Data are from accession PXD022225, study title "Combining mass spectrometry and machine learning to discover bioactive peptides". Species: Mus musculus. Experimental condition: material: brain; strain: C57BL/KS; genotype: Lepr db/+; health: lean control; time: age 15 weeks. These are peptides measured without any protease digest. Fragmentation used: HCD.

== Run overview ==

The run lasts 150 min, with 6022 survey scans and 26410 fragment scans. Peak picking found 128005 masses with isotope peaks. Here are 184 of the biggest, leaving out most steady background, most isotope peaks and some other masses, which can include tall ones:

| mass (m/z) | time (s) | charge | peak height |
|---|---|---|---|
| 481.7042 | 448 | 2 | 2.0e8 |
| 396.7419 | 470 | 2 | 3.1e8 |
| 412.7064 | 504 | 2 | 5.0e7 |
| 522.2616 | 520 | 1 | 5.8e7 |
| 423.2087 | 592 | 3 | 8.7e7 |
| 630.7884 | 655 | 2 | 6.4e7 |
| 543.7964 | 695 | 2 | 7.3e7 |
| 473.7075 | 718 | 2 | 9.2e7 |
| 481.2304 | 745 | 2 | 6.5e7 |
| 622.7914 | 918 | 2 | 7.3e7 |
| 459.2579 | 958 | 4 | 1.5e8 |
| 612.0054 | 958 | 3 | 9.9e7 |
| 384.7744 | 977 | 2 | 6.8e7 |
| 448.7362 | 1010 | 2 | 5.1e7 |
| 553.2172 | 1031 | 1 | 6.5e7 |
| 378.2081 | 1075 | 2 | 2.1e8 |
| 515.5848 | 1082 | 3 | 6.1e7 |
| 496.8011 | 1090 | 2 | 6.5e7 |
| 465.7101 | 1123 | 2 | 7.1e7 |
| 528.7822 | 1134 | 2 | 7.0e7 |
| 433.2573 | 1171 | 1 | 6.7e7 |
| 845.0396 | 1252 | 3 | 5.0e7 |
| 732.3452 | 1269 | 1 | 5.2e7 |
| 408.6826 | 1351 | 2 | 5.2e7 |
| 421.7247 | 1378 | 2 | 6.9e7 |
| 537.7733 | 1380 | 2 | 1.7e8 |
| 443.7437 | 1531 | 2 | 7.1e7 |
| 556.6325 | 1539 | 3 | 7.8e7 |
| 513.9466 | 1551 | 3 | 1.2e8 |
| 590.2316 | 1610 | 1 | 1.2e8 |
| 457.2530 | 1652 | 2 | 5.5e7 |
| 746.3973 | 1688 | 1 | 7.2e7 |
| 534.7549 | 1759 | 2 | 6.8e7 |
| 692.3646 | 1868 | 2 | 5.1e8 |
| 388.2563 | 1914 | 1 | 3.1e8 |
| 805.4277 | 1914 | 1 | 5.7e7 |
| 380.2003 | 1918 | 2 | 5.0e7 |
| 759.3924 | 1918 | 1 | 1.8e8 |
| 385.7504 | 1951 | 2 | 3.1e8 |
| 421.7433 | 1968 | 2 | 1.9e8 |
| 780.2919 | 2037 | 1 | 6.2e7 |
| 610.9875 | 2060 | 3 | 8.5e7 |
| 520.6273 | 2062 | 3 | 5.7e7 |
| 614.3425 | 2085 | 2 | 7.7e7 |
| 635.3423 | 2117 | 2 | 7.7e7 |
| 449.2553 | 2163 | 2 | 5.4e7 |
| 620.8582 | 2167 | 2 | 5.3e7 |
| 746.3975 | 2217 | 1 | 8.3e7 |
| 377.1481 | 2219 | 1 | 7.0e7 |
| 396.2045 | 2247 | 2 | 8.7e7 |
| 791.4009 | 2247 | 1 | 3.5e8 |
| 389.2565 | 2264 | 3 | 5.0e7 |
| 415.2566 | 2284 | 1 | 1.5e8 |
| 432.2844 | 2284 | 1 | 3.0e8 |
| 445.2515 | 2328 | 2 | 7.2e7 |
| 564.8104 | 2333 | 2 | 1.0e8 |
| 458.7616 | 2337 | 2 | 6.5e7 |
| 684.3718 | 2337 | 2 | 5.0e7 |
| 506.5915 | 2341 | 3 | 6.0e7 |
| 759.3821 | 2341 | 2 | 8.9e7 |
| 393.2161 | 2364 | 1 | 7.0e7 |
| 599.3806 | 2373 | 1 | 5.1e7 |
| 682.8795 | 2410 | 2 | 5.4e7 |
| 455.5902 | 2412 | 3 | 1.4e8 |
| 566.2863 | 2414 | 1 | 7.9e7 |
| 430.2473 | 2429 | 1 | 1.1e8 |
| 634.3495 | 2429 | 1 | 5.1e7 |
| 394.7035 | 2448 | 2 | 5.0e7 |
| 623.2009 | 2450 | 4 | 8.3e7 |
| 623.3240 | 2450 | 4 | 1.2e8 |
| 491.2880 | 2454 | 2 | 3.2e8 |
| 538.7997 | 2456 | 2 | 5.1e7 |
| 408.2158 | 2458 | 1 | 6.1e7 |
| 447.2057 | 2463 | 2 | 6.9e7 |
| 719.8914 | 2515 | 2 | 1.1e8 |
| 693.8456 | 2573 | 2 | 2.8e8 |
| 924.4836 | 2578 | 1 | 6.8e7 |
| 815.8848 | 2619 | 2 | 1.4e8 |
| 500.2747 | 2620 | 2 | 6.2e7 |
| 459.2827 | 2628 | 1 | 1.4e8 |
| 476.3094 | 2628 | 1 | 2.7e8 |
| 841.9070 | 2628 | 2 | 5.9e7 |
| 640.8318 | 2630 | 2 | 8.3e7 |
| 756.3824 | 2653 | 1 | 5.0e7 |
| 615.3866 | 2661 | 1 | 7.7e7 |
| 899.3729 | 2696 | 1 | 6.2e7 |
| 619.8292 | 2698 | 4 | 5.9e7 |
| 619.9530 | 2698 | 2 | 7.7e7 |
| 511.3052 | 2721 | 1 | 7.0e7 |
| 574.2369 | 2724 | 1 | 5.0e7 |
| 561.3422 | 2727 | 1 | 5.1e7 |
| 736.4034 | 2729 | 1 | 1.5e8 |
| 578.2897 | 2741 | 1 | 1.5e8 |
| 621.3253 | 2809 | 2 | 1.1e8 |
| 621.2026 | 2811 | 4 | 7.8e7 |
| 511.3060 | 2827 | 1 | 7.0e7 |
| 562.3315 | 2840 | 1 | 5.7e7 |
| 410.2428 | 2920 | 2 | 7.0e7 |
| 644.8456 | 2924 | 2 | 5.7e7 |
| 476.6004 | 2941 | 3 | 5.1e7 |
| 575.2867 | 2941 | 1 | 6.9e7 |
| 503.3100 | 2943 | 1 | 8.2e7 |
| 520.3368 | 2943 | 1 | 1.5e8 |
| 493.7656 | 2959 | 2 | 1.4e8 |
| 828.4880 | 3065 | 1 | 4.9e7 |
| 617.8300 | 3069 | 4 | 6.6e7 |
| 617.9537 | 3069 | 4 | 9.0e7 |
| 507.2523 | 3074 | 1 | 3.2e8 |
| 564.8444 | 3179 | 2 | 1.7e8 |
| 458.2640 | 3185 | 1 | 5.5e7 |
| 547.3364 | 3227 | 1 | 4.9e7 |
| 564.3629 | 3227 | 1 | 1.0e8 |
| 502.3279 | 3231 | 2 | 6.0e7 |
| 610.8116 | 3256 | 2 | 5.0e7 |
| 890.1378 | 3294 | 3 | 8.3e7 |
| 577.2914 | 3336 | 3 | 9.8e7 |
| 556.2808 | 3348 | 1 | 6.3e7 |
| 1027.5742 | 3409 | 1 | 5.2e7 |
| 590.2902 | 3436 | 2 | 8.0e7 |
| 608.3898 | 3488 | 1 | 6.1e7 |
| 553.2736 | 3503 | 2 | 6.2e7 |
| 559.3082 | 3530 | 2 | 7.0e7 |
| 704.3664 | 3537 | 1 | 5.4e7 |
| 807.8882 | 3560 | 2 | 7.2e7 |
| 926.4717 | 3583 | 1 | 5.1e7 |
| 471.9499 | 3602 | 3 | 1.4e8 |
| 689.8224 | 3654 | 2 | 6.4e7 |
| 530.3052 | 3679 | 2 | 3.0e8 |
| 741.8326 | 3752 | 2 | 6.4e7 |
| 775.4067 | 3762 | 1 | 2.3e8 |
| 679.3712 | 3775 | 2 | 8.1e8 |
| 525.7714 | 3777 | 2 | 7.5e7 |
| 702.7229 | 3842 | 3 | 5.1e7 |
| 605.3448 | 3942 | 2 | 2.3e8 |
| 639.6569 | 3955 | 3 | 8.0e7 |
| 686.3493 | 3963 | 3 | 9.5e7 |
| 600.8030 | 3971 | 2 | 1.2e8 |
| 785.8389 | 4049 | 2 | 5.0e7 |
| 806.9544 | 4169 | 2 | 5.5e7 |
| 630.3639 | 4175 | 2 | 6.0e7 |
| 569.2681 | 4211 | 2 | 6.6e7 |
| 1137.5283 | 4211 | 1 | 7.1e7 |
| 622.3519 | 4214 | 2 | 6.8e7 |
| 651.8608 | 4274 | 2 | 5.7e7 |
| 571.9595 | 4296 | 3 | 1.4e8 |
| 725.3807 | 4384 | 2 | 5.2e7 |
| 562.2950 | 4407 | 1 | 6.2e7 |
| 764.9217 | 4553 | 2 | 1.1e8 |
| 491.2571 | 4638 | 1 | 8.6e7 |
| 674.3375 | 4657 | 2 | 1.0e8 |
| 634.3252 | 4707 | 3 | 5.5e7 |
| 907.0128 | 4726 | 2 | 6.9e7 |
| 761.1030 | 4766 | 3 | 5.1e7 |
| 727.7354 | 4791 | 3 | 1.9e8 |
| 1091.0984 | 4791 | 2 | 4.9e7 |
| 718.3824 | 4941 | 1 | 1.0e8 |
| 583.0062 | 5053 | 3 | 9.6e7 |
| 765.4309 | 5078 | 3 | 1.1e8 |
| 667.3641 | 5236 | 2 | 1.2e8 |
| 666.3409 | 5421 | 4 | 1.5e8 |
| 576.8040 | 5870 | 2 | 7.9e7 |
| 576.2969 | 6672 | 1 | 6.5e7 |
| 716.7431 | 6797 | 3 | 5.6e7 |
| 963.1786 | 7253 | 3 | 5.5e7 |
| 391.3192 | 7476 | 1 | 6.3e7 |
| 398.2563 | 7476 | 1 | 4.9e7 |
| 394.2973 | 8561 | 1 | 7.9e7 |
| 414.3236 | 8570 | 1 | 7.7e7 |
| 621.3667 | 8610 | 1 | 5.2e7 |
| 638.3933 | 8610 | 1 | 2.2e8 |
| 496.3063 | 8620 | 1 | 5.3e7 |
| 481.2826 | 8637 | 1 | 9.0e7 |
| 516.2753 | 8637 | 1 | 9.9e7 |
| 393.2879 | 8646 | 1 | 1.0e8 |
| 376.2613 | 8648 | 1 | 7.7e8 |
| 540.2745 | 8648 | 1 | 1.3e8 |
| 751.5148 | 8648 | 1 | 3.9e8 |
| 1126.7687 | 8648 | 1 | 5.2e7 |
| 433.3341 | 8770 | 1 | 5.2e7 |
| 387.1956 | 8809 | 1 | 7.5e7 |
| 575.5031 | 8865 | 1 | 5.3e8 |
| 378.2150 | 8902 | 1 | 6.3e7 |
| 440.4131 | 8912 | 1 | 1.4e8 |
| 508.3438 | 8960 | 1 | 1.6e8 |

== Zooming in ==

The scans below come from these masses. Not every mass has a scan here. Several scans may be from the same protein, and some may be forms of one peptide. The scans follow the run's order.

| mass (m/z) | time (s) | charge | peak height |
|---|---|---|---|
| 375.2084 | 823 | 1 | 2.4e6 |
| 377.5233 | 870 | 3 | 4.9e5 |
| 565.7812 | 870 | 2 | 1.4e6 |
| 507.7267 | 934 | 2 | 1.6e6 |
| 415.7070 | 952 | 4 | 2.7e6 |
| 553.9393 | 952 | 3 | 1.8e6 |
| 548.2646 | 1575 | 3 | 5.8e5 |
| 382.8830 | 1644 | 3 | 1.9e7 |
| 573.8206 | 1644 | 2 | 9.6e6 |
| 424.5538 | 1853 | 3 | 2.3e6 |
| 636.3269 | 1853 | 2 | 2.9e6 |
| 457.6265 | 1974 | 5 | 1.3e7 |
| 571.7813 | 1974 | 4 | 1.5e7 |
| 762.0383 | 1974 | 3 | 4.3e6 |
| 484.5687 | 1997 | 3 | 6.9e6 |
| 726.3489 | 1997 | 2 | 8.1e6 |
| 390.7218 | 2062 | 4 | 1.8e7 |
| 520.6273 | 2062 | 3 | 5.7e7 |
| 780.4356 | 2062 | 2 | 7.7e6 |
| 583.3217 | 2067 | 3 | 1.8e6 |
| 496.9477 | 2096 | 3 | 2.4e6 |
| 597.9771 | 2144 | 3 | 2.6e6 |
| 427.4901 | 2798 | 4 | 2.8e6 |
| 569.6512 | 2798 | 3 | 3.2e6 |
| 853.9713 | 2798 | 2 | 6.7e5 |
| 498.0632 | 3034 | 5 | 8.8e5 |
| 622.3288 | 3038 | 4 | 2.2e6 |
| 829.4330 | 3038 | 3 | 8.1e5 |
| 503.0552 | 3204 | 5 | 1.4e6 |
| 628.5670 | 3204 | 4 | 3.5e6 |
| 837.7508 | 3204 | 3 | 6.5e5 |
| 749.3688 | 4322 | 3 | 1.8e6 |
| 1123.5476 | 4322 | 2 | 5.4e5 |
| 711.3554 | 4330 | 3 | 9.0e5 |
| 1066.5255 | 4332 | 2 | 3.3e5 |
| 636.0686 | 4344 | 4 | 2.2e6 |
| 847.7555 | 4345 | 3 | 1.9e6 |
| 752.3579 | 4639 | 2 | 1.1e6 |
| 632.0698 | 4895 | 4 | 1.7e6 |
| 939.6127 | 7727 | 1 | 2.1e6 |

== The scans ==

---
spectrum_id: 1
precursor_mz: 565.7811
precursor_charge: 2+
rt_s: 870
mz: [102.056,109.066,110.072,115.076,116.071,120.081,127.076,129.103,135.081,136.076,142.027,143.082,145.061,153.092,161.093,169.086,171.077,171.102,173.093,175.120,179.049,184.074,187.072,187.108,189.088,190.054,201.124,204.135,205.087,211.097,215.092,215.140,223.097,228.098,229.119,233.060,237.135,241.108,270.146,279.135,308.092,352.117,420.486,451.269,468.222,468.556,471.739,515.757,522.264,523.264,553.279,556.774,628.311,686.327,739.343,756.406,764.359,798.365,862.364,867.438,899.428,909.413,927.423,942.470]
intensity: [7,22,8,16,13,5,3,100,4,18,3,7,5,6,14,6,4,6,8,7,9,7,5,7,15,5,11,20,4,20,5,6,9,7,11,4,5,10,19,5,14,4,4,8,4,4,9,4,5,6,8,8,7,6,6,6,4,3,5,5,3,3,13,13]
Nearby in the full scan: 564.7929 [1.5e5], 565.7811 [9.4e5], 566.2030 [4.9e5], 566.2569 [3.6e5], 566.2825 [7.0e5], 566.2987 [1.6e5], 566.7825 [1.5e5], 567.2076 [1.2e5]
Interpreted peaks:
y2 +KG 204.135
y6 628.311
y7 +K 756.406
y9 +GE 942.470
y9^2 471.739
y10^2 +T 522.264
b2 +ST 189.088
b8 764.359
b9 +Y 927.423
y2-NH3 187.108
y8-H2O 867.438
b2-H2O 171.077
b3-H2O 228.098
b9-H2O 909.413
a2 161.093
a9 899.428
precursor-H2O^2 556.774
imm E 102.056
imm F 120.081
imm Y 136.076
Likeliest peptide: STGEKGFGYKG [99%]
Source protein: Peptidyl-prolyl cis-trans isomerase A (Ppia, P17742)

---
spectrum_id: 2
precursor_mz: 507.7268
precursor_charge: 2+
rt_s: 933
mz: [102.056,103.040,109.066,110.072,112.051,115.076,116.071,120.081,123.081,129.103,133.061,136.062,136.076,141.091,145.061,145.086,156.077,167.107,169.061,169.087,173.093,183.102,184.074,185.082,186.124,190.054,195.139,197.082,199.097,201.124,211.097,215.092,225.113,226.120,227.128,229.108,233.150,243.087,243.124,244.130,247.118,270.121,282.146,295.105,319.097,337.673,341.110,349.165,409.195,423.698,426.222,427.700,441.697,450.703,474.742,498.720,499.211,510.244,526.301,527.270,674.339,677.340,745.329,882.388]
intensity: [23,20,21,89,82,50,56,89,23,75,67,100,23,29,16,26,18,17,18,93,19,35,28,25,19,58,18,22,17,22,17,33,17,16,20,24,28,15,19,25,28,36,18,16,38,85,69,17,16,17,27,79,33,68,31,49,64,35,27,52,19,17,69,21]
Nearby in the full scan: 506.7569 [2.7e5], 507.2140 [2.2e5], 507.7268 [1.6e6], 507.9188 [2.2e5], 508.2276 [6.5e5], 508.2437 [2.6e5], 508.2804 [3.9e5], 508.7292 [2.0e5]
Interpreted peaks:
y1 +N 133.061
y2 +H 270.121
y3 +R 426.222
y4 +T 527.270
y5 +F 674.339
y5^2 337.673
y7^2 +GD 423.698
b2 +(-17.03)-QG 169.061
b4 +GD 341.110
b7 +FTR 745.329
b8 +H 882.388
b8^2 441.697
y3-NH3 409.195
y4-NH3 510.244
precursor-H2O^2 498.720
precursor-NH3^2 499.211
imm H 110.072
imm F 120.081
Likeliest peptide: (-17.03)-QGGDFTRHN [99%]
Source protein: Peptidyl-prolyl cis-trans isomerase A (Ppia, P17742)

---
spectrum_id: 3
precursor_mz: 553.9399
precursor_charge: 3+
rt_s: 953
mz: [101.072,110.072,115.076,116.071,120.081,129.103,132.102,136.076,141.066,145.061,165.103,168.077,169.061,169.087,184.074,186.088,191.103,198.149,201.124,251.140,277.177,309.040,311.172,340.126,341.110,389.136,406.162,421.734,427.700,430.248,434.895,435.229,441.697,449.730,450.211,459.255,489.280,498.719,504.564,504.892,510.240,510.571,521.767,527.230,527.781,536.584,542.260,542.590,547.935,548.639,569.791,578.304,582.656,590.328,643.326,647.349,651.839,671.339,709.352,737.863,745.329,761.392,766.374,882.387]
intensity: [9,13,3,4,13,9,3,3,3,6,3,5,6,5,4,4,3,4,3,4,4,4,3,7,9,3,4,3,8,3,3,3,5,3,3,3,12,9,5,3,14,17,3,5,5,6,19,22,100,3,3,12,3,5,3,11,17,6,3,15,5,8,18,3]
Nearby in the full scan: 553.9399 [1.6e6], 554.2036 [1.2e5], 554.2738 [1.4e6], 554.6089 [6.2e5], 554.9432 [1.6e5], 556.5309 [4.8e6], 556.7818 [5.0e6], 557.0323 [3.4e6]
Interpreted peaks:
y1 +I 132.102
y5 489.280
y6 +T 590.328
y7 +G 647.349
y8 +N 761.392
y9^2 +H 449.730
y10^2 +R 527.781
y11^2 +T 578.304
y12^2 +F 651.839
y13^2 +D 709.352
y14^2 +G 737.863
y15^2 +G 766.374
b2 +QG 186.088
b8^2 450.211
y2-H2O 201.124
y11-NH3^2 569.791
y12-NH3^2 643.326
b2-H2O 168.077
b2-NH3 169.061
b4-H2O 340.126
b4-NH3 341.110
b7-NH3 745.329
b8-NH3 882.387
b8-NH3^2 441.697
b9-NH3^2 498.719
b10-NH3^2 527.230
a1 101.072
precursor-H2O^3 547.935
imm H 110.072
imm F 120.081
Likeliest peptide: QGGDFTRHNGTGGRSI [99%]
Source protein: Peptidyl-prolyl cis-trans isomerase A (Ppia, P17742)

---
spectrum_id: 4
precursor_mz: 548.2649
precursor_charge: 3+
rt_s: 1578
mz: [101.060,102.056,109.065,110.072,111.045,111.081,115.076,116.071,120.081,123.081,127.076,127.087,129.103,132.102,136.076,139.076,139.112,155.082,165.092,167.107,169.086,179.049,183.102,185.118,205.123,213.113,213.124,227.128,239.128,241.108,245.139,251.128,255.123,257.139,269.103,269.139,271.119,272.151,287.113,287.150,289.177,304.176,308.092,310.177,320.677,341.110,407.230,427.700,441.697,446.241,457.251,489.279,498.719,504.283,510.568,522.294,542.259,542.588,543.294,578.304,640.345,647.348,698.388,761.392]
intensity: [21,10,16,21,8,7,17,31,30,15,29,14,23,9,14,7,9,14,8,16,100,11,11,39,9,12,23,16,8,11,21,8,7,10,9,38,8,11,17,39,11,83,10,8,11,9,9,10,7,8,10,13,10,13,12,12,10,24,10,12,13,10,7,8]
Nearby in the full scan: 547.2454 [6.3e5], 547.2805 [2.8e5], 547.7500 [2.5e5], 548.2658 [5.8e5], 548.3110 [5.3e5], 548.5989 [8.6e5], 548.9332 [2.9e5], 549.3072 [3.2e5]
Against scan 3, this peptide measures about 17.02 Da lighter. Recurring here: scan 3's y1, y5, y7, y8 and y11^2. Moved by the same mass, divided by the ion's charge: scan 3's b8^2 to 441.697.
Interpreted peaks:
y1 +I 132.102
y5 489.279
y7 +GT 647.348
y8 +N 761.392
y11^2 +TRH 578.304
b4 341.110
b8^2 441.697
b9^2 +N 498.719
precursor-H2O^3 542.259
precursor-NH3^3 542.588
imm H 110.072
imm F 120.081
Likeliest peptide: (-17.03)-QGGDFTRHNGTGGRSI [90%]
Source protein: Peptidyl-prolyl cis-trans isomerase A (Ppia, P17742)

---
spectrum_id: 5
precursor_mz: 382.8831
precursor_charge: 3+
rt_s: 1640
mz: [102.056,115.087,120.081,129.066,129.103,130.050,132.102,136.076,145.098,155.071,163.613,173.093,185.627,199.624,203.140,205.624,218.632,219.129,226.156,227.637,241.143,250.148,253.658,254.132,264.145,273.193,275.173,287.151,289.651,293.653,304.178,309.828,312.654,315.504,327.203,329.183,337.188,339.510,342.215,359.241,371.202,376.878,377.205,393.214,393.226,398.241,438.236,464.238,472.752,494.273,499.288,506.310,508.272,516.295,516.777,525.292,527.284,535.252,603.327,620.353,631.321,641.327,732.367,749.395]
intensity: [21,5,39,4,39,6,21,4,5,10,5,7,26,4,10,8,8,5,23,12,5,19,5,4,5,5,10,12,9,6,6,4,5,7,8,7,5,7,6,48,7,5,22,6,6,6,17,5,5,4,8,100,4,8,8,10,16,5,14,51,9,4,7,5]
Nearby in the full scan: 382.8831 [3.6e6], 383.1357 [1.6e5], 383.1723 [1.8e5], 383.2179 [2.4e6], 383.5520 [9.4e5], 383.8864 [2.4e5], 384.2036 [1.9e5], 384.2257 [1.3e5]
Interpreted peaks:
y1 +L 132.102
y2 +A 203.140
y3 +R 359.241
y4 +F 506.310
y4^2 253.658
y5 +N 620.353
y6 +E 749.395
y9^2 +KTA 525.292
b2 +PK 226.156
b3 +T 327.203
b4 +A 398.241
b4^2 199.624
b5 +E 527.284
b5^2 264.145
b6 +N 641.327
b8^2 +FR 472.752
b9^2 +A 508.272
y3-NH3 342.215
y5-NH3 603.327
y6-NH3 732.367
y9-NH3^2 516.777
b6-NH3^2 312.654
b8-NH3^2 464.238
a5 499.288
precursor-H2O^3 376.878
precursor-NH3^3 377.205
int. TA-CO 145.098
int. TA 173.093
int. FR 304.178
imm E 102.056
imm F 120.081
Likeliest peptide: PKTAENFRAL [99%]
Source protein: Peptidyl-prolyl cis-trans isomerase A (Ppia, P17742) (or a close relative)

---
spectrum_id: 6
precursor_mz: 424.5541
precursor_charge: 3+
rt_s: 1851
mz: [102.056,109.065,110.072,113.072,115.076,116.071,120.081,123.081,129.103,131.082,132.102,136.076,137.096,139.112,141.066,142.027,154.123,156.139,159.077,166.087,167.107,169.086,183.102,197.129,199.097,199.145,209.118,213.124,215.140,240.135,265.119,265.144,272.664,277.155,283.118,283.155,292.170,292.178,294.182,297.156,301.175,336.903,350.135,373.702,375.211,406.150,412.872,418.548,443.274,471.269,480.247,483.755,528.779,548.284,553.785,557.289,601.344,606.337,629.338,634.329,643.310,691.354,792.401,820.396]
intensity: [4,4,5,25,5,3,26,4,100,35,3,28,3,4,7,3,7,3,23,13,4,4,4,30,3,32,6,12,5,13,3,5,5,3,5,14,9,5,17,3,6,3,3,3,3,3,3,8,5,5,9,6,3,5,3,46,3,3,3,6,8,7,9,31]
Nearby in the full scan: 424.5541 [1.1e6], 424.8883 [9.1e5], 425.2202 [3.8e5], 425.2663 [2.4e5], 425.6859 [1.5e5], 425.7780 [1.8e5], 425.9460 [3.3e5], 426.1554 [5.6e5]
Interpreted peaks:
y1 +F 166.087
y2 +K 294.182
y4 +GE 480.247
y5 +Y 643.310
y9^2 528.779
y10^2 +G 557.289
b2 +GT 159.077
b7 629.338
b8 +Y 792.401
b11^2 +GEK 553.785
y2-NH3 277.155
y10-H2O^2 548.284
b2-H2O 141.066
a2 131.082
a7 601.344
precursor-H2O^3 418.548
int. YGE 350.135
imm E 102.056
imm F 120.081
imm Y 136.076
Likeliest peptide: GTGGRSIYGEKF [99%]
Source protein: Peptidyl-prolyl cis-trans isomerase A (Ppia, P17742)

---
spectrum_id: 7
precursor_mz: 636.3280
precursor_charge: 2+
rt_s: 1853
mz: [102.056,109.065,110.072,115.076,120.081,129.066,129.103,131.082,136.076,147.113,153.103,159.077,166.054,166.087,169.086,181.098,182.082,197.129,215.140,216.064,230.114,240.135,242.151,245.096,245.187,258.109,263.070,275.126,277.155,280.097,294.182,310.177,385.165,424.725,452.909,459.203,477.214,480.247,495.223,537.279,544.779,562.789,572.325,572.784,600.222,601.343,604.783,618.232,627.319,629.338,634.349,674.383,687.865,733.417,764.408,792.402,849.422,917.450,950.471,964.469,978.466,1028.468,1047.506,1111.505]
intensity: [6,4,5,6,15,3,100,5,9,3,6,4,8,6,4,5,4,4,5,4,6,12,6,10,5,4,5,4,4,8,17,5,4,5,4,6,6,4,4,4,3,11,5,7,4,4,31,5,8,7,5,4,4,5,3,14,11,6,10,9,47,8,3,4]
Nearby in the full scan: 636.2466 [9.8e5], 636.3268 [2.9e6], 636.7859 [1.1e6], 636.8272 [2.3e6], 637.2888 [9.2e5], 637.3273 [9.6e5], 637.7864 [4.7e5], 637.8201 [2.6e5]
Same neutral mass as scan 6, in a different charge state and at about the same time. The peaks in common include scan 6's b2, b7, b8, y1, y2 and y4.
Interpreted peaks:
y1 +F 166.087
y2 +K 294.182
y4 +GE 480.247
b2 +GT 159.077
b7 629.338
b8 +Y 792.402
b9 +G 849.422
b10 +E 978.466
y2-NH3 277.155
b11-H2O^2 544.779
a2 131.082
a7 601.343
a8 764.408
a10 950.471
precursor-H2O^2 627.319
imm E 102.056
imm F 120.081
imm Y 136.076
Likeliest peptide: GTGGRSIYGEKF [99%]
Source protein: Peptidyl-prolyl cis-trans isomerase A (Ppia, P17742)

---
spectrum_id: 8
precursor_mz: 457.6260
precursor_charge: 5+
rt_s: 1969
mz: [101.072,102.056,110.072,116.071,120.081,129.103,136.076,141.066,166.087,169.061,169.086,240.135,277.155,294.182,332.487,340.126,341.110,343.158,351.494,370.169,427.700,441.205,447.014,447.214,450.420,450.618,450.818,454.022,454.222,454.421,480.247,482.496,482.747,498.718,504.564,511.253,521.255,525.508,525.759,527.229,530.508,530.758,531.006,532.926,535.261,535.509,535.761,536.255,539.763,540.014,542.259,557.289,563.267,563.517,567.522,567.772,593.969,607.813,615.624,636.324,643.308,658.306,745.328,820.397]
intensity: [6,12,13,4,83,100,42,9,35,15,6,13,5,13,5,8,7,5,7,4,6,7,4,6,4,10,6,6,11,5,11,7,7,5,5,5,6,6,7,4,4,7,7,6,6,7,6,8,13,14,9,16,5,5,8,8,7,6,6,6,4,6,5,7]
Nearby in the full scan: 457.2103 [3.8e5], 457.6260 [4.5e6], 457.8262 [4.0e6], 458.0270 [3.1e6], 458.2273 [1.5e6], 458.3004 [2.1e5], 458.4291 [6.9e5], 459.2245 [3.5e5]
Compared with scan 7, the neutral mass is about 1012.45 Da heavier. Shared peaks include scan 7's y1, y2 and y4.
Interpreted peaks:
y1 +F 166.087
y2 +K 294.182
y4 +GE 480.247
y5 +Y 643.308
y10^2 557.289
y11^2 +T 607.813
y12^2 +G 636.324
y16^3 593.969
y2-NH3 277.155
b2-NH3 169.061
b4-H2O 340.126
b4-NH3 341.110
b7-NH3 745.328
b8-H2O^2 441.205
b9-NH3^2 498.718
b10-NH3^2 527.229
a1 101.072
precursor-H2O^5 454.022
precursor-NH3^5 454.222
imm E 102.056
imm H 110.072
imm F 120.081
imm Y 136.076
precursor-NH3^5 iso1 454.421
Likeliest peptide: QGGDFTRHNGTGGRSIYGEKF [90%]
Source protein: Peptidyl-prolyl cis-trans isomerase A (Ppia, P17742)

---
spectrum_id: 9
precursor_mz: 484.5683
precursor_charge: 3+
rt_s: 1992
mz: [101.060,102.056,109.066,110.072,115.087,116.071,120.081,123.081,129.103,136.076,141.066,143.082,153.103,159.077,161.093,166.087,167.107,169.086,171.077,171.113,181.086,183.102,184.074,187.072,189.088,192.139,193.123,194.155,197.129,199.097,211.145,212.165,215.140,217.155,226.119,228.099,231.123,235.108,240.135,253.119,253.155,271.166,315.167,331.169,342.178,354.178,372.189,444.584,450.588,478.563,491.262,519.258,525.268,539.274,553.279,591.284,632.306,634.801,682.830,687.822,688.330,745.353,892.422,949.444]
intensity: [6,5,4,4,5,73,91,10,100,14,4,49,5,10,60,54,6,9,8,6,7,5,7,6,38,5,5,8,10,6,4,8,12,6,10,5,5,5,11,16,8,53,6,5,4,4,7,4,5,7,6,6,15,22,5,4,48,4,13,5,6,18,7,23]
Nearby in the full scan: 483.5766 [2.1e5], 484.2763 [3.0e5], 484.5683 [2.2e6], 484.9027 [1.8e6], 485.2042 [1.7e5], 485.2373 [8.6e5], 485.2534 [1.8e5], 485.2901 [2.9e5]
Compared with scan 1, the neutral mass is about 321.14 Da heavier. Recurring here: that scan's b2. Shifted by that mass, divided by the ion's charge: scan 1's y2 to 525.268 (y5 here), y6 to 949.444 (y9 here), y9^2 to 632.306 (y12^2 here), y10^2 to 682.830 (y13^2 here).
Interpreted peaks:
y1 +F 166.087
y2 +S 253.119
y5 +KGS 525.268
y6 +Y 688.330
y7 +G 745.353
y8 +F 892.422
y9 +G 949.444
y10^2 +K 539.274
y12^2 +GE 632.306
y13^2 +T 682.830
b2 +ST 189.088
y2-H2O 235.108
b2-H2O 171.077
b3-H2O 228.099
b10-H2O^2 519.258
b12-H2O^2 591.284
b13-H2O^2 634.801
a2 161.093
precursor-H2O^3 478.563
int. TG-H2O 141.066
int. TG 159.077
int. GE 187.072
int. GEK 315.167
int. GEKG 372.189
imm E 102.056
imm F 120.081
imm Y 136.076
Likeliest peptide: STGEKGFGYKGSSF [99%]
Source protein: Peptidyl-prolyl cis-trans isomerase A (Ppia, P17742)

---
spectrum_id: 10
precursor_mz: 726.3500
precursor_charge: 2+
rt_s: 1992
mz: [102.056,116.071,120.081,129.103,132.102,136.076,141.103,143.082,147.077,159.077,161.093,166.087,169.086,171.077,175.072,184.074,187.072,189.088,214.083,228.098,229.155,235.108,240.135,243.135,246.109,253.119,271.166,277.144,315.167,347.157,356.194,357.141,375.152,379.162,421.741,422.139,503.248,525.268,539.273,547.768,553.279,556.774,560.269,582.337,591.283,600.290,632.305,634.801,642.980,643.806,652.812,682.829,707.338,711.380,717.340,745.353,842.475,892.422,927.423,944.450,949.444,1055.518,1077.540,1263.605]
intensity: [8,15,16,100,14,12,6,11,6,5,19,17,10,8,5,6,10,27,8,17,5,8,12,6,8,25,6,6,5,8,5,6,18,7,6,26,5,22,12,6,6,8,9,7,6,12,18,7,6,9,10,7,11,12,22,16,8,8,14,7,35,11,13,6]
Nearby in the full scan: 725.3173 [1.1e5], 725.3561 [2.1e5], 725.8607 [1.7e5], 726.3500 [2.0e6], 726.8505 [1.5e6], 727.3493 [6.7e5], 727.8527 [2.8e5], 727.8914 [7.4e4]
The same neutral mass as scan 9, in a different charge state and at about the same time. The peaks in common include scan 9's y2, y5, y7, y8, y9, y10^2, y12^2 and y13^2.
Interpreted peaks:
y1 +F 166.087
y2 +S 253.119
y5 +KGS 525.268
y7 +GY 745.353
y8 +F 892.422
y9 +G 949.444
y10 +K 1077.540
y10^2 539.273
y12 +GE 1263.605
y12^2 632.305
y13^2 +T 682.829
b2 +ST 189.088
b3 +G 246.109
b4 +E 375.152
b5 +K 503.248
b6 +G 560.269
b7 +F 707.338
b9 +GY 927.423
b10 +K 1055.518
b11^2 +G 556.774
b12^2 +S 600.290
b13^2 +S 643.806
y2-H2O 235.108
y4-H2O 379.162
b2-H2O 171.077
b3-H2O 228.098
b4-H2O 357.141
b11-H2O^2 547.768
b12-H2O^2 591.283
b13-H2O^2 634.801
a2 161.093
a4 347.157
precursor-H2O^2 717.340
int. SS-CO 147.077
int. TG 159.077
int. SS 175.072
int. GE 187.072
int. GEK 315.167
imm E 102.056
imm F 120.081
imm Y 136.076
Likeliest peptide: STGEKGFGYKGSSF [99%]
Source protein: Peptidyl-prolyl cis-trans isomerase A (Ppia, P17742)

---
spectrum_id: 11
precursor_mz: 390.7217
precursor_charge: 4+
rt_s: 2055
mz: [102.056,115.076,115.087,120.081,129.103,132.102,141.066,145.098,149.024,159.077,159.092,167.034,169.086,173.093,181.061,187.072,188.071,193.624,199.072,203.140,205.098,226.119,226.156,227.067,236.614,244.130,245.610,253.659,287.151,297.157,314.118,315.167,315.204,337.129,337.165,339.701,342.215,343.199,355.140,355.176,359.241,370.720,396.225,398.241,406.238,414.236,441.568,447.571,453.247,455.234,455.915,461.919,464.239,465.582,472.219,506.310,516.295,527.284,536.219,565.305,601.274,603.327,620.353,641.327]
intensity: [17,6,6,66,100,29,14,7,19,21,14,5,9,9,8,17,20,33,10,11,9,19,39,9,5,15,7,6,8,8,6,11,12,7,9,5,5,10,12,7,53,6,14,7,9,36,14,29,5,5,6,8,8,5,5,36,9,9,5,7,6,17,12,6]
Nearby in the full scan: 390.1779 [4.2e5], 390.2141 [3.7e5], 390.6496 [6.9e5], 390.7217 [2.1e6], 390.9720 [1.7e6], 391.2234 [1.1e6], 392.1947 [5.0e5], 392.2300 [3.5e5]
Compared with scan 5, the neutral mass is about 413.23 Da heavier. Recurring here: scan 5's y1, y2, y3, y4, y4^2 and y5. Moved by the same mass, divided by the ion's charge: that scan's b4^2 to 406.238 (b8^2 here).
Interpreted peaks:
y1 +L 132.102
y2 +A 203.140
y3 +R 359.241
y4 +F 506.310
y4^2 253.659
y5 +N 620.353
b2 +AD 187.072
b3 +K 315.167
b4 +V 414.236
b7^2 +PKT 370.720
b8^2 +A 406.238
b12^3 453.247
y3-NH3 342.215
y5-NH3 603.327
y10-NH3^2 565.305
b3-H2O 297.157
b4-H2O 396.225
a2 159.077
int. DKV 343.199
int. PKTA 398.241
int. PKTAE 527.284
int. PKTAEN 641.327
imm E 102.056
imm F 120.081
Likeliest peptide: ADKVPKTAENFRAL [99%]
Source protein: Peptidyl-prolyl cis-trans isomerase A (Ppia, P17742)

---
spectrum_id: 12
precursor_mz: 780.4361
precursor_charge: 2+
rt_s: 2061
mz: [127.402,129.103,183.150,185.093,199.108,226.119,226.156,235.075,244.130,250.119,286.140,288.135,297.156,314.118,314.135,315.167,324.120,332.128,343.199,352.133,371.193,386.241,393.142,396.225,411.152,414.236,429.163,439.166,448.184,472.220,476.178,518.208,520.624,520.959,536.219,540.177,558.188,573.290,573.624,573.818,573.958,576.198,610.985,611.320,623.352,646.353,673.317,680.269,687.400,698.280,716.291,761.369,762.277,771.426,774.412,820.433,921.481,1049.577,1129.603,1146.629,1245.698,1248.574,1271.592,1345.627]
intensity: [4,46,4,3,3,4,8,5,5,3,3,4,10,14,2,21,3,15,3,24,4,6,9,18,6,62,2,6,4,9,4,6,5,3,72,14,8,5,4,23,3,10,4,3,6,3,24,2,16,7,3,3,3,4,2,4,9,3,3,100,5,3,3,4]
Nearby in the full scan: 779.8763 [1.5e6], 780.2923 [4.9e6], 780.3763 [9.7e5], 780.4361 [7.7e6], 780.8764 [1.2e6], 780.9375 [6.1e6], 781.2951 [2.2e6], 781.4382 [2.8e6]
Interpreted peaks:
y7 820.433
y8 +T 921.481
y9 +K 1049.577
y10 +P 1146.629
y10^2 573.818
y11 +V 1245.698
y11^2 623.352
y12^2 +K 687.400
b3 +ADK 315.167
b4 +V 414.236
y10-NH3 1129.603
b3-H2O 297.156
b4-H2O 396.225
a4 386.241
precursor-H2O^2 771.426
int. PK 226.156
int. DK 244.130
int. DKV 343.199
Likeliest peptide: ADKVPKTAENFRAL [90%]
Source protein: Peptidyl-prolyl cis-trans isomerase A (Ppia, P17742)
Probably mixed in: GGVPTDEEQATGLER, charge 2, m/z 779.88; its peaks: y6 646.353, y7 774.412, y11 1248.574, y12 1345.627

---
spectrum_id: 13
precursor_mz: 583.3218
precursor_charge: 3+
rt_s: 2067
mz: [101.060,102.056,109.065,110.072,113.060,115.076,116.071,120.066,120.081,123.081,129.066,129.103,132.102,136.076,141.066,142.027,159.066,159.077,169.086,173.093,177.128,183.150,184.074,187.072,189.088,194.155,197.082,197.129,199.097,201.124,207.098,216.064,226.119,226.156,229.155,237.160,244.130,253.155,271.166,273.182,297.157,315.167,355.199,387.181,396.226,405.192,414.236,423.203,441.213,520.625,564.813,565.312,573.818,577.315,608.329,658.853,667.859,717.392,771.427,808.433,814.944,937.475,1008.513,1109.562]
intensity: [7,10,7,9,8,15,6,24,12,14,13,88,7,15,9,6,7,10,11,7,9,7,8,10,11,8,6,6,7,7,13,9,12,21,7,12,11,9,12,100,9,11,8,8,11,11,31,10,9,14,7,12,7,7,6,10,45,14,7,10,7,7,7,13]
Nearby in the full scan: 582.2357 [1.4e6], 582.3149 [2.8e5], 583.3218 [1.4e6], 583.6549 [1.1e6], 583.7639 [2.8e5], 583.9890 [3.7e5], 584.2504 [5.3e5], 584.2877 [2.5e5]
Against scan 11, the neutral mass is about 188.09 Da heavier. The peaks in common include scan 11's b2, b3 and b4. Shifted by that mass: scan 11's y5 to 808.433 (y7 here).
Interpreted peaks:
y1 +T 120.066
y2 +S 207.098
y7 808.433
y8 +E 937.475
y9 +A 1008.513
y10 +T 1109.562
y12^2 +PK 667.859
y13^2 +V 717.392
b2 +AD 187.072
b3 +K 315.167
b4 +V 414.236
b14^2 771.427
b15^2 +S 814.944
y1-H2O 102.056
y2-H2O 189.088
y12-H2O^2 658.853
b3-H2O 297.157
b4-H2O 396.226
a2 159.077
precursor-H2O^3 577.315
imm F 120.081
Likeliest peptide: ADKVPKTAENFRALST [99%]
Source protein: Peptidyl-prolyl cis-trans isomerase A (Ppia, P17742)

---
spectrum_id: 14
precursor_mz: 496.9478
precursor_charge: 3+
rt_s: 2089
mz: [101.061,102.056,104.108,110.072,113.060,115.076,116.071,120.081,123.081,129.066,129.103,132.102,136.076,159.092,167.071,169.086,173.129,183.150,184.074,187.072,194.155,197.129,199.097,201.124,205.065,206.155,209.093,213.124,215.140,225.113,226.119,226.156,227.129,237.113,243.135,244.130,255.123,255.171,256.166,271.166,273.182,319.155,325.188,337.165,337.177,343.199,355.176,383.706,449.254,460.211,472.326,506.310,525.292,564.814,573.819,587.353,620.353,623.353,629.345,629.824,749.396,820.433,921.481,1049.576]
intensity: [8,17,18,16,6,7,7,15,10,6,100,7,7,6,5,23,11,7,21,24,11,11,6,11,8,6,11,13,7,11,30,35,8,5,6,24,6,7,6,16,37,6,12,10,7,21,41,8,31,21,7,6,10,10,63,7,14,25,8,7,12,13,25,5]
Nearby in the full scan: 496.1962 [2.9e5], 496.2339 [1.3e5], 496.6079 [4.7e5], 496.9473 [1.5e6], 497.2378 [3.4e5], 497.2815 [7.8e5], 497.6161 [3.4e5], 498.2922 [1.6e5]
Against scan 12, the neutral mass is about 71.04 Da lighter. The peaks in common include scan 12's y7, y8, y9, y10^2 and y11^2. Shifted by that mass: that scan's b3 to 244.130 (b2 here), b4 to 343.199 (b3 here).
Interpreted peaks:
y1 +L 132.102
y4 +FRA 506.310
y5 +N 620.353
y6 +E 749.396
y7 +A 820.433
y8 +T 921.481
y9 +K 1049.576
y9^2 525.292
y10^2 +P 573.819
y11^2 +V 623.353
b2 +DK 244.130
b3 +V 343.199
y10-H2O^2 564.814
b2-H2O 226.119
b3-H2O 325.188
imm E 102.056
imm F 120.081
Likeliest peptide: DKVPKTAENFRAL [99%]
Source protein: Peptidyl-prolyl cis-trans isomerase A (Ppia, P17742)

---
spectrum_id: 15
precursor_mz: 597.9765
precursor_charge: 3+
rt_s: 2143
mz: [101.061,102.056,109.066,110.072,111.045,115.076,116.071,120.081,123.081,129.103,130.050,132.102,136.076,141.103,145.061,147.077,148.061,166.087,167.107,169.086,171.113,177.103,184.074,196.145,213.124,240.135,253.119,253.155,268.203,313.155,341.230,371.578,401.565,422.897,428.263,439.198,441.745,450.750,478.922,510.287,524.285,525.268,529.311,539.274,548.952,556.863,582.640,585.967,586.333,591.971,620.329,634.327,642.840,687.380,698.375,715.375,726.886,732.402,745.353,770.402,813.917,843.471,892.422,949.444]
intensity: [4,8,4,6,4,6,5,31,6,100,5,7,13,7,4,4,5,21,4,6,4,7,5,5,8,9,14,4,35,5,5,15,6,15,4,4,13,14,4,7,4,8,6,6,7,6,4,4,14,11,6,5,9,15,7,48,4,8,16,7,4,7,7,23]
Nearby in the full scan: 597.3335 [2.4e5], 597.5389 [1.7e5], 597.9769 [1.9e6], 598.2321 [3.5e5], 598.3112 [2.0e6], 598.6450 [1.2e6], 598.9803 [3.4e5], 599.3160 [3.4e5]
Compared with scan 10, this peptide measures about 340.22 Da heavier. The peaks in common include that scan's y1, y2, y5, y7, y8, y9 and y10^2. Shifted by that mass, divided by the ion's charge: that scan's b2 to 529.311 (b5 here), b3 to 586.333 (b6 here), b4 to 715.375 (b7 here), b5 to 843.471 (b8 here), b11^2 to 726.886 (b14^2 here).
Interpreted peaks:
y1 +F 166.087
y2 +S 253.119
y5 +KGS 525.268
y7 +GY 745.353
y8 +F 892.422
y9 +G 949.444
y10^2 +K 539.274
b3 +RAL 341.230
b4 +S 428.263
b5 +T 529.311
b6 +G 586.333
b7 +E 715.375
b8 +K 843.471
b9^2 +G 450.750
b10^2 +F 524.285
b12^2 +GY 634.327
b13^2 +K 698.375
b14^2 +G 726.886
b15^2 +S 770.402
b16^2 +S 813.917
b9-H2O^2 441.745
a7 687.380
precursor-H2O^3 591.971
int. GS 145.061
imm E 102.056
imm F 120.081
imm Y 136.076
Likeliest peptide: RALSTGEKGFGYKGSSF [99%]
Source protein: Peptidyl-prolyl cis-trans isomerase A (Ppia, P17742)

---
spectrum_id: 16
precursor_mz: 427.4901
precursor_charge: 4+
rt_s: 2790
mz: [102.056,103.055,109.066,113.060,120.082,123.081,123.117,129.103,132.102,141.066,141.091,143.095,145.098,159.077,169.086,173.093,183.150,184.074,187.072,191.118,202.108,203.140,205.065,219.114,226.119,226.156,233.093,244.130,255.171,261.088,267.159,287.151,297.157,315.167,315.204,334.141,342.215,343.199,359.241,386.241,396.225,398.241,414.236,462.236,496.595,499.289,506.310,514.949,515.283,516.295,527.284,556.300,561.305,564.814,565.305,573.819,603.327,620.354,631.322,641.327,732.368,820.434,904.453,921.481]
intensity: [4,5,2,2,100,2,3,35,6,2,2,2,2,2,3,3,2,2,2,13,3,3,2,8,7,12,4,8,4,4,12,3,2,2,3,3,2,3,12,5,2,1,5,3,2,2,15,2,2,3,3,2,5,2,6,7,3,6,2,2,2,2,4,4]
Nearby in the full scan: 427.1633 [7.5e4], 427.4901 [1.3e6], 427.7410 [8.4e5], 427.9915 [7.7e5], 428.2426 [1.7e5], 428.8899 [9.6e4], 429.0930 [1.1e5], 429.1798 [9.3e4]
Relative to scan 11, this peptide measures about 147.07 Da heavier. Recurring here: scan 11's y1, y2, y3, y4 and y5. Shifted by that mass: that scan's b2 to 334.141 (b3 here), b3 to 462.236 (b4 here), b4 to 561.305 (b5 here).
Interpreted peaks:
y1 +L 132.102
y2 +A 203.140
y3 +R 359.241
y4 +F 506.310
y5 +N 620.354
y7 +AE 820.434
y8 +T 921.481
y10^2 +PK 573.819
b2 +FA 219.114
b3 +D 334.141
b4 +K 462.236
b5 +V 561.305
y3-NH3 342.215
y5-NH3 603.327
y6-NH3 732.368
y8-NH3 904.453
y10-H2O^2 564.814
y10-NH3^2 565.305
b6-NH3 641.327
a2 191.118
int. TA-CO 145.098
int. AD-CO 159.077
int. TA 173.093
int. AD 187.072
int. PK 226.156
int. DK 244.130
int. ADK 315.167
int. DKV 343.199
int. PKTA 398.241
int. ADKV 414.236
int. PKTAE 527.284
imm E 102.056
imm F 120.082
Likeliest peptide: FADKVPKTAENFRAL [99%]
Source protein: Peptidyl-prolyl cis-trans isomerase A (Ppia, P17742)

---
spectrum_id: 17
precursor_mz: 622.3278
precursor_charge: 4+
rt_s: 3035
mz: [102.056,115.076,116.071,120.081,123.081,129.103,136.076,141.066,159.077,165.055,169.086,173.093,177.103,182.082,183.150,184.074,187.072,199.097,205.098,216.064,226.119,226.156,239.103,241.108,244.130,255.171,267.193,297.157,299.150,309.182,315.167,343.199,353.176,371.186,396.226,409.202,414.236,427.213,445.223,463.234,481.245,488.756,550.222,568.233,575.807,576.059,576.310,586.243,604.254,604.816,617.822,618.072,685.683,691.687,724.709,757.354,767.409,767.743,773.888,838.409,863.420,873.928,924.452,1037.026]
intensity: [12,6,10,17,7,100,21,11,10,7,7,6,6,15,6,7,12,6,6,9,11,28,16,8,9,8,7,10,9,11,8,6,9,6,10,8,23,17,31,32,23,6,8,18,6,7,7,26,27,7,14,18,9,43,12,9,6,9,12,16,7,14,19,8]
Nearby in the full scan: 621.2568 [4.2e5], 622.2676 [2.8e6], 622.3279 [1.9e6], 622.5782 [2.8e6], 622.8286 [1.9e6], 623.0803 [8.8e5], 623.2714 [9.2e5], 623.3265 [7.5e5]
Compared with scan 13, the neutral mass is about 738.34 Da heavier. The peaks in common include scan 13's b2, b3 and b4. Moved by the same mass, divided by the ion's charge: scan 13's y12^2 to 1037.026 (y19^2 here).
Interpreted peaks:
y1 +Y 182.082
y2 +G 239.103
y7 757.354
y14^2 773.888
y15^2 +E 838.409
y16^2 +A 873.928
y17^2 +T 924.452
y19^2 +PK 1037.026
y19^3 691.687
y20^3 +V 724.709
y21^3 +K 767.409
y21^4 575.807
b2 +AD 187.072
b3 +K 315.167
b4 +V 414.236
b3-H2O 297.157
b4-H2O 396.226
a2 159.077
precursor-H2O^4 617.822
precursor-NH3^4 618.072
int. DKV 343.199
imm E 102.056
imm F 120.081
imm Y 136.076
y21^4 iso1 576.059
y21^4 iso2 576.310
y21^3 iso1 767.743
Likeliest peptide: ADKVPKTAENFRALSTGEKGFGY [90%]
Source protein: Peptidyl-prolyl cis-trans isomerase A (Ppia, P17742)

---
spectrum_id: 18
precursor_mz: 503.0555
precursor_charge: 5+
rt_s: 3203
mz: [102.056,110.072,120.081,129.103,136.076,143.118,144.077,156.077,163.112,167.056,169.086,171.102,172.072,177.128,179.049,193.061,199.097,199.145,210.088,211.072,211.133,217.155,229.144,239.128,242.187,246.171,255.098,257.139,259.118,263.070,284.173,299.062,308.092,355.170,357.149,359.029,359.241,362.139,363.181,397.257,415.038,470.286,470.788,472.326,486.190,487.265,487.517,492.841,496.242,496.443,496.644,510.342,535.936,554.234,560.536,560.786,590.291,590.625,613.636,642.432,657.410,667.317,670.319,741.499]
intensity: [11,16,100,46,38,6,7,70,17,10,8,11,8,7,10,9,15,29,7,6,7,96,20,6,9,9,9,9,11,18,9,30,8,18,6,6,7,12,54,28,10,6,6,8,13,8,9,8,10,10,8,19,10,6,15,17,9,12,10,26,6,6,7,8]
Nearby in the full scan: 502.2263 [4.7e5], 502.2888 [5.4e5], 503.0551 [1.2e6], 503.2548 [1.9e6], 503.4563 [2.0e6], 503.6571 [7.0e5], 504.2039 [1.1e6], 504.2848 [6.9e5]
Interpreted peaks:
y1 +H 156.077
y2 +K 284.173
y3 +L 397.257
y4 +I 510.342
y5 +F 657.410
y13^3 535.936
y14^3 +Y 590.291
b2 +NG 172.072
a2 144.077
imm E 102.056
imm H 110.072
imm F 120.081
imm Y 136.076
y14^3 iso1 590.625
Likeliest peptide: NGTGGRSIYGEKFEDENFILKH [90%]
Source protein: Peptidyl-prolyl cis-trans isomerase A (Ppia, P17742)

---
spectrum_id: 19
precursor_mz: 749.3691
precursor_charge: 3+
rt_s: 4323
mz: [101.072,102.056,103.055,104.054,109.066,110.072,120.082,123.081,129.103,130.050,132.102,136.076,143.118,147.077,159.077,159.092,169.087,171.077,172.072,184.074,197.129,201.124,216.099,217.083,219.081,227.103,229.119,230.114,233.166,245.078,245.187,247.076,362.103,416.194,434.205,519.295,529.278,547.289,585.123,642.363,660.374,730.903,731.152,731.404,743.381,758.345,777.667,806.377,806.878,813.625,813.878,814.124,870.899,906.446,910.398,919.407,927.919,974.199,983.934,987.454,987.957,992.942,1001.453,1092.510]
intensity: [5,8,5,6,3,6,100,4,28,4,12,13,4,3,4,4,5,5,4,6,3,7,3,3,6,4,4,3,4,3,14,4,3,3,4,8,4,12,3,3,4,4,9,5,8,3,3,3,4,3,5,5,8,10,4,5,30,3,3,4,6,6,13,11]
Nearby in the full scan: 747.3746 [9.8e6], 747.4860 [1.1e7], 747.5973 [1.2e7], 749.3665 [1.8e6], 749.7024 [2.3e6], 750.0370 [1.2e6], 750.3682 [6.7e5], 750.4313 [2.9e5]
Compared with scan 18, the neutral mass is about 265.16 Da lighter. Recurring here: that scan's b2. Moved by the same mass: that scan's y3 to 132.102 (y1 here), y4 to 245.187 (y2 here).
Interpreted peaks:
y1 +L 132.102
y2 +I 245.187
b2 +NG 172.072
b8 743.381
b9 +Y 906.446
b11 +GE 1092.510
b15^2 806.377
b16^2 +E 870.899
b17^2 +N 927.919
b18^2 +F 1001.453
b17-NH3^2 919.407
b18-NH3^2 992.942
int. GT 159.077
int. SI 201.124
int. GTG 216.099
int. ED-CO 217.083
int. ED 245.078
imm E 102.056
imm F 120.082
imm Y 136.076
b15^2 iso1 806.878
Likeliest peptide: NGTGGRSIYGEKFEDENFIL [90%]
Source protein: Peptidyl-prolyl cis-trans isomerase A (Ppia, P17742)

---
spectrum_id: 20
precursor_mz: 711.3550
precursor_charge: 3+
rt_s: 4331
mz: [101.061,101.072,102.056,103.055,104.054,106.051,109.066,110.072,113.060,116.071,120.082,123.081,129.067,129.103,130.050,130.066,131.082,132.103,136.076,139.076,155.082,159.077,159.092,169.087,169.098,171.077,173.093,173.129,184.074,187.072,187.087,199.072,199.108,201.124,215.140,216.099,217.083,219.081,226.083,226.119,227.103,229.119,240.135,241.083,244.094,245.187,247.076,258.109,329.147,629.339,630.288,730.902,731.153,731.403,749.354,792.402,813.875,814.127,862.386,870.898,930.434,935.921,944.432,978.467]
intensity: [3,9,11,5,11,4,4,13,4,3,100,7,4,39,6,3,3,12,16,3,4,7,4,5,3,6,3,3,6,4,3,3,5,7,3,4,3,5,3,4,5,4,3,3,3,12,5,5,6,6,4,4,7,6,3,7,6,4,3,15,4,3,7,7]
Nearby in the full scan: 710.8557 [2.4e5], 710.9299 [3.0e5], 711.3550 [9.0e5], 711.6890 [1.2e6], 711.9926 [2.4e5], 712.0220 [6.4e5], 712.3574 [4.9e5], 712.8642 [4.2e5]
Relative to scan 19, the neutral mass is about 114.04 Da lighter. The peaks in common include scan 19's y1 and y2. Shifted by that mass, divided by the ion's charge: that scan's b8 to 629.339 (b7 here), b9 to 792.402 (b8 here), b11 to 978.467 (b10 here), b15^2 to 749.354 (b14^2 here), b16^2 to 813.875 (b15^2 here).
Interpreted peaks:
y1 +L 132.103
y2 +I 245.187
b2 +GT 159.077
b3 +G 216.099
b7 629.339
b8 +Y 792.402
b10 +GE 978.467
b14^2 749.354
b15^2 +E 813.875
b16^2 +N 870.898
b17^2 +F 944.432
y7-NH3 862.386
b17-NH3^2 935.921
a2 131.082
int. SI-CO 173.129
int. GE 187.072
int. SI 201.124
int. EN-H2O 226.083
int. EN 244.094
imm E 102.056
imm F 120.082
imm Y 136.076
Likeliest peptide: GTGGRSIYGEKFEDENFIL [99%]
Source protein: Peptidyl-prolyl cis-trans isomerase A (Ppia, P17742)

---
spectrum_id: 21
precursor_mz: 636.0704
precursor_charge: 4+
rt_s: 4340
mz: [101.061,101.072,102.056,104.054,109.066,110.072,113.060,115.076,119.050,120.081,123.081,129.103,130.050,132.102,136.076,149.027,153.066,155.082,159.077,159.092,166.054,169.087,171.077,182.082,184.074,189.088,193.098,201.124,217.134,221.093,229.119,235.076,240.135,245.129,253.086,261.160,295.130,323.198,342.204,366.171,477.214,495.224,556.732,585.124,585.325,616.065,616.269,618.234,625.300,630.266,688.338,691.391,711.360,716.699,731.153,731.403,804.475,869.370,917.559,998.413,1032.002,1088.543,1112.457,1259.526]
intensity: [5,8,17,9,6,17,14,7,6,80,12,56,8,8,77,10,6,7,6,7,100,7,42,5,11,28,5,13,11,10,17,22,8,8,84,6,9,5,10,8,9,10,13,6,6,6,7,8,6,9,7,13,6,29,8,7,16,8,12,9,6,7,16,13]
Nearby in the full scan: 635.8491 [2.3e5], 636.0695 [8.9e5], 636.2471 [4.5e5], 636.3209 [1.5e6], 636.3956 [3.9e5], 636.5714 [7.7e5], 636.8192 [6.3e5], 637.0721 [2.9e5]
Interpreted peaks:
y1 +M(+15.99) 166.054
y2 +S 253.086
y3 +L 366.171
y11^2 585.325
b2 +YG 221.093
b5 +EKF 625.300
b7 +ED 869.370
b8 +E 998.413
b9 +N 1112.457
b9^2 556.732
b10 +F 1259.526
b10^2 630.266
b18^2 1032.002
b18^3 688.338
b19^2 +I 1088.543
y2-CH4SO 189.088
y2-H2O 235.076
a2 193.098
int. GP 155.082
int. TG 159.077
int. LS 201.124
int. FI 261.160
imm E 102.056
imm M 104.054
imm H 110.072
imm F 120.081
imm Y 136.076
Likeliest peptide: YGEKFEDENFILKHTGPGILSM(+15.99) [99%]
Source protein: Peptidyl-prolyl cis-trans isomerase A (Ppia, P17742)

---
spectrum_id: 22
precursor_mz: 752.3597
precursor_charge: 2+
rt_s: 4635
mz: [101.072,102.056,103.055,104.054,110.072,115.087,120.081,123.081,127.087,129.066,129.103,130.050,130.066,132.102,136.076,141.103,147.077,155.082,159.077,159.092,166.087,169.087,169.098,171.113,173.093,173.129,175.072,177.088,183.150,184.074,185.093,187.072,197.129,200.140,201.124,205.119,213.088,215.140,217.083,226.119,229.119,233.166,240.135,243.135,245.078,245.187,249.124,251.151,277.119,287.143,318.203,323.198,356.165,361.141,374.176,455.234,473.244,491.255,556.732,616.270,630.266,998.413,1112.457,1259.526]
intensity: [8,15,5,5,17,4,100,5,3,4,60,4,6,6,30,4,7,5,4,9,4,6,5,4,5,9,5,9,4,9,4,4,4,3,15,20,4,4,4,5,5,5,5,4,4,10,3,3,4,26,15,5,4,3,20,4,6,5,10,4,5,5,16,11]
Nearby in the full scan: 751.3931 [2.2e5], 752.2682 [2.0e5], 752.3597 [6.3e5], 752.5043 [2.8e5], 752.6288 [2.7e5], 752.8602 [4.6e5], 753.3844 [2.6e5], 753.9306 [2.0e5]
Against scan 20, this peptide measures about 628.34 Da lighter. The peaks in common include that scan's y1 and y2. Shifted by that mass, divided by the ion's charge: that scan's b16^2 to 556.732 (b9^2 here), b17^2 to 630.266 (b10^2 here).
Interpreted peaks:
y1 +L 132.102
y2 +I 245.187
b8 998.413
b9 +N 1112.457
b9^2 556.732
b10 +F 1259.526
b10^2 630.266
imm E 102.056
imm F 120.081
imm Y 136.076
Likeliest peptide: YGEKFEDENFIL [75%]
Source protein: Peptidyl-prolyl cis-trans isomerase A (Ppia, P17742), if the peptide is right

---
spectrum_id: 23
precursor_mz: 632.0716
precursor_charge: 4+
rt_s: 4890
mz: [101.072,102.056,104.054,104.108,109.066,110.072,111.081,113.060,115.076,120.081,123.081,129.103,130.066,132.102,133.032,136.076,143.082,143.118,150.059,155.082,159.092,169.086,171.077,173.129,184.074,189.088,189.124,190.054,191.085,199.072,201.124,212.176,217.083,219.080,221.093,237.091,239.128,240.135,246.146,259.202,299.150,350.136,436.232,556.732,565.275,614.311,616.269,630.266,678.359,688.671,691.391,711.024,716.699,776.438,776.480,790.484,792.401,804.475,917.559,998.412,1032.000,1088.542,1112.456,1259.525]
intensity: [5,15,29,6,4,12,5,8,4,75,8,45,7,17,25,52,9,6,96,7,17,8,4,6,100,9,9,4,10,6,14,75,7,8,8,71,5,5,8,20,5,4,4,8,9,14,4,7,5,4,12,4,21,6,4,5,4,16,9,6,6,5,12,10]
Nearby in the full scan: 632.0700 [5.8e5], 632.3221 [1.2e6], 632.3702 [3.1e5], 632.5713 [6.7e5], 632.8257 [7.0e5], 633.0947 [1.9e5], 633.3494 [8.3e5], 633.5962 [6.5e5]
Against scan 21, the neutral mass is about 16.00 Da lighter. Recurring here: that scan's b2, b8, b9, b9^2, b10, b10^2, b18^2 and b19^2. Moved by the same mass: scan 21's y1 to 150.059, y2 to 237.091.
Interpreted peaks:
y1 +M 150.059
y2 +S 237.091
b2 +YG 221.093
b3 +E 350.136
b8 998.412
b9 +N 1112.456
b9^2 556.732
b10 +F 1259.525
b10^2 630.266
b18^2 1032.000
b19^2 +I 1088.542
y2-H2O 219.080
int. GP 155.082
int. LS-CO 173.129
int. LS 201.124
imm E 102.056
imm M 104.054
imm H 110.072
imm F 120.081
imm Y 136.076
Likeliest peptide: YGEKFEDENFILKHTGPGILSM [90%]
Source protein: Peptidyl-prolyl cis-trans isomerase A (Ppia, P17742)

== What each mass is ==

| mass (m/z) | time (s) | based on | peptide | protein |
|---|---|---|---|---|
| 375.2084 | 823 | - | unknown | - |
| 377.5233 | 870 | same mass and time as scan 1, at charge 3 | STGEKGFGYKG | Ppia |
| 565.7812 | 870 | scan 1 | STGEKGFGYKG | Ppia |
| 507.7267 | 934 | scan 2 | (-17.03)-QGGDFTRHN | Ppia |
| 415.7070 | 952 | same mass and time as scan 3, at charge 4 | QGGDFTRHNGTGGRSI | Ppia |
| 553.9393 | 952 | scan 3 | QGGDFTRHNGTGGRSI | Ppia |
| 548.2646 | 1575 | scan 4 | (-17.03)-QGGDFTRHNGTGGRSI | Ppia |
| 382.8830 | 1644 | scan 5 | PKTAENFRAL | Ppia (or a close relative) |
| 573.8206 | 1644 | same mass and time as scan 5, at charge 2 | PKTAENFRAL | Ppia (or a close relative) |
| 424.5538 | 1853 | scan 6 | GTGGRSIYGEKF | Ppia |
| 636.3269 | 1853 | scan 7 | GTGGRSIYGEKF | Ppia |
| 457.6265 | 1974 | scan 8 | QGGDFTRHNGTGGRSIYGEKF | Ppia |
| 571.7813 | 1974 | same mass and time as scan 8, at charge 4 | QGGDFTRHNGTGGRSIYGEKF | Ppia |
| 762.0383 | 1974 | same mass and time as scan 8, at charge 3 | QGGDFTRHNGTGGRSIYGEKF | Ppia |
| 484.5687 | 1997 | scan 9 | STGEKGFGYKGSSF | Ppia |
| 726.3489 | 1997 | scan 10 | STGEKGFGYKGSSF | Ppia |
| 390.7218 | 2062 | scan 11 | ADKVPKTAENFRAL | Ppia |
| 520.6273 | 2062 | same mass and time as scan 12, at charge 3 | ADKVPKTAENFRAL | Ppia |
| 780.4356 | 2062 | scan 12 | ADKVPKTAENFRAL | Ppia |
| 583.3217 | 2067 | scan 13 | ADKVPKTAENFRALST | Ppia |
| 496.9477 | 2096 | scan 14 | DKVPKTAENFRAL | Ppia |
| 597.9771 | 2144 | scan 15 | RALSTGEKGFGYKGSSF | Ppia |
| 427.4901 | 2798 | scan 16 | FADKVPKTAENFRAL | Ppia |
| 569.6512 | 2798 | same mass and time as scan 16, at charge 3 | FADKVPKTAENFRAL | Ppia |
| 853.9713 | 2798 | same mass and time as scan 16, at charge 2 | FADKVPKTAENFRAL | Ppia |
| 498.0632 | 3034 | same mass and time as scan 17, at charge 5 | ADKVPKTAENFRALSTGEKGFGY | Ppia |
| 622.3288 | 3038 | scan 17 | ADKVPKTAENFRALSTGEKGFGY | Ppia |
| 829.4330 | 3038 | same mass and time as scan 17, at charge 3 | ADKVPKTAENFRALSTGEKGFGY | Ppia |
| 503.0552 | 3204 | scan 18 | NGTGGRSIYGEKFEDENFILKH | Ppia |
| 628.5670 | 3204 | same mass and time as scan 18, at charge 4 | NGTGGRSIYGEKFEDENFILKH | Ppia |
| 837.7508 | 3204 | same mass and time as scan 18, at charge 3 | NGTGGRSIYGEKFEDENFILKH | Ppia |
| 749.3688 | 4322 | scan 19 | NGTGGRSIYGEKFEDENFIL | Ppia |
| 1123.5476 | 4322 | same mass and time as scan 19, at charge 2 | NGTGGRSIYGEKFEDENFIL | Ppia |
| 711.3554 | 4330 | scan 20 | GTGGRSIYGEKFEDENFIL | Ppia |
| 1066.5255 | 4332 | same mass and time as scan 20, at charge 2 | GTGGRSIYGEKFEDENFIL | Ppia |
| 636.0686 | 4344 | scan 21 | YGEKFEDENFILKHTGPGILSM(+15.99) | Ppia |
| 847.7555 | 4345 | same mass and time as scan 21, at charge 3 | YGEKFEDENFILKHTGPGILSM(+15.99) | Ppia |
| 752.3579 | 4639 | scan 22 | YGEKFEDENFIL (uncertain) | Ppia, if the peptide is right |
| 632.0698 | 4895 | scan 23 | YGEKFEDENFILKHTGPGILSM | Ppia |
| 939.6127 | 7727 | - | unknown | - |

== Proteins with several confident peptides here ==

- Scans 1, 2, 3, 4, 5, 6, 7, 8, 9, 10, 11, 12, 13, 14, 15, 16, 17, 18, 19, 20, 21 and 23: 17 peptides of Peptidyl-prolyl cis-trans isomerase A (Ppia, P17742). These scans cover residues 25-53 and 63-100 of its 164 residues. 1 of the peptides could also come from a close relative. Scan 22 may belong here too.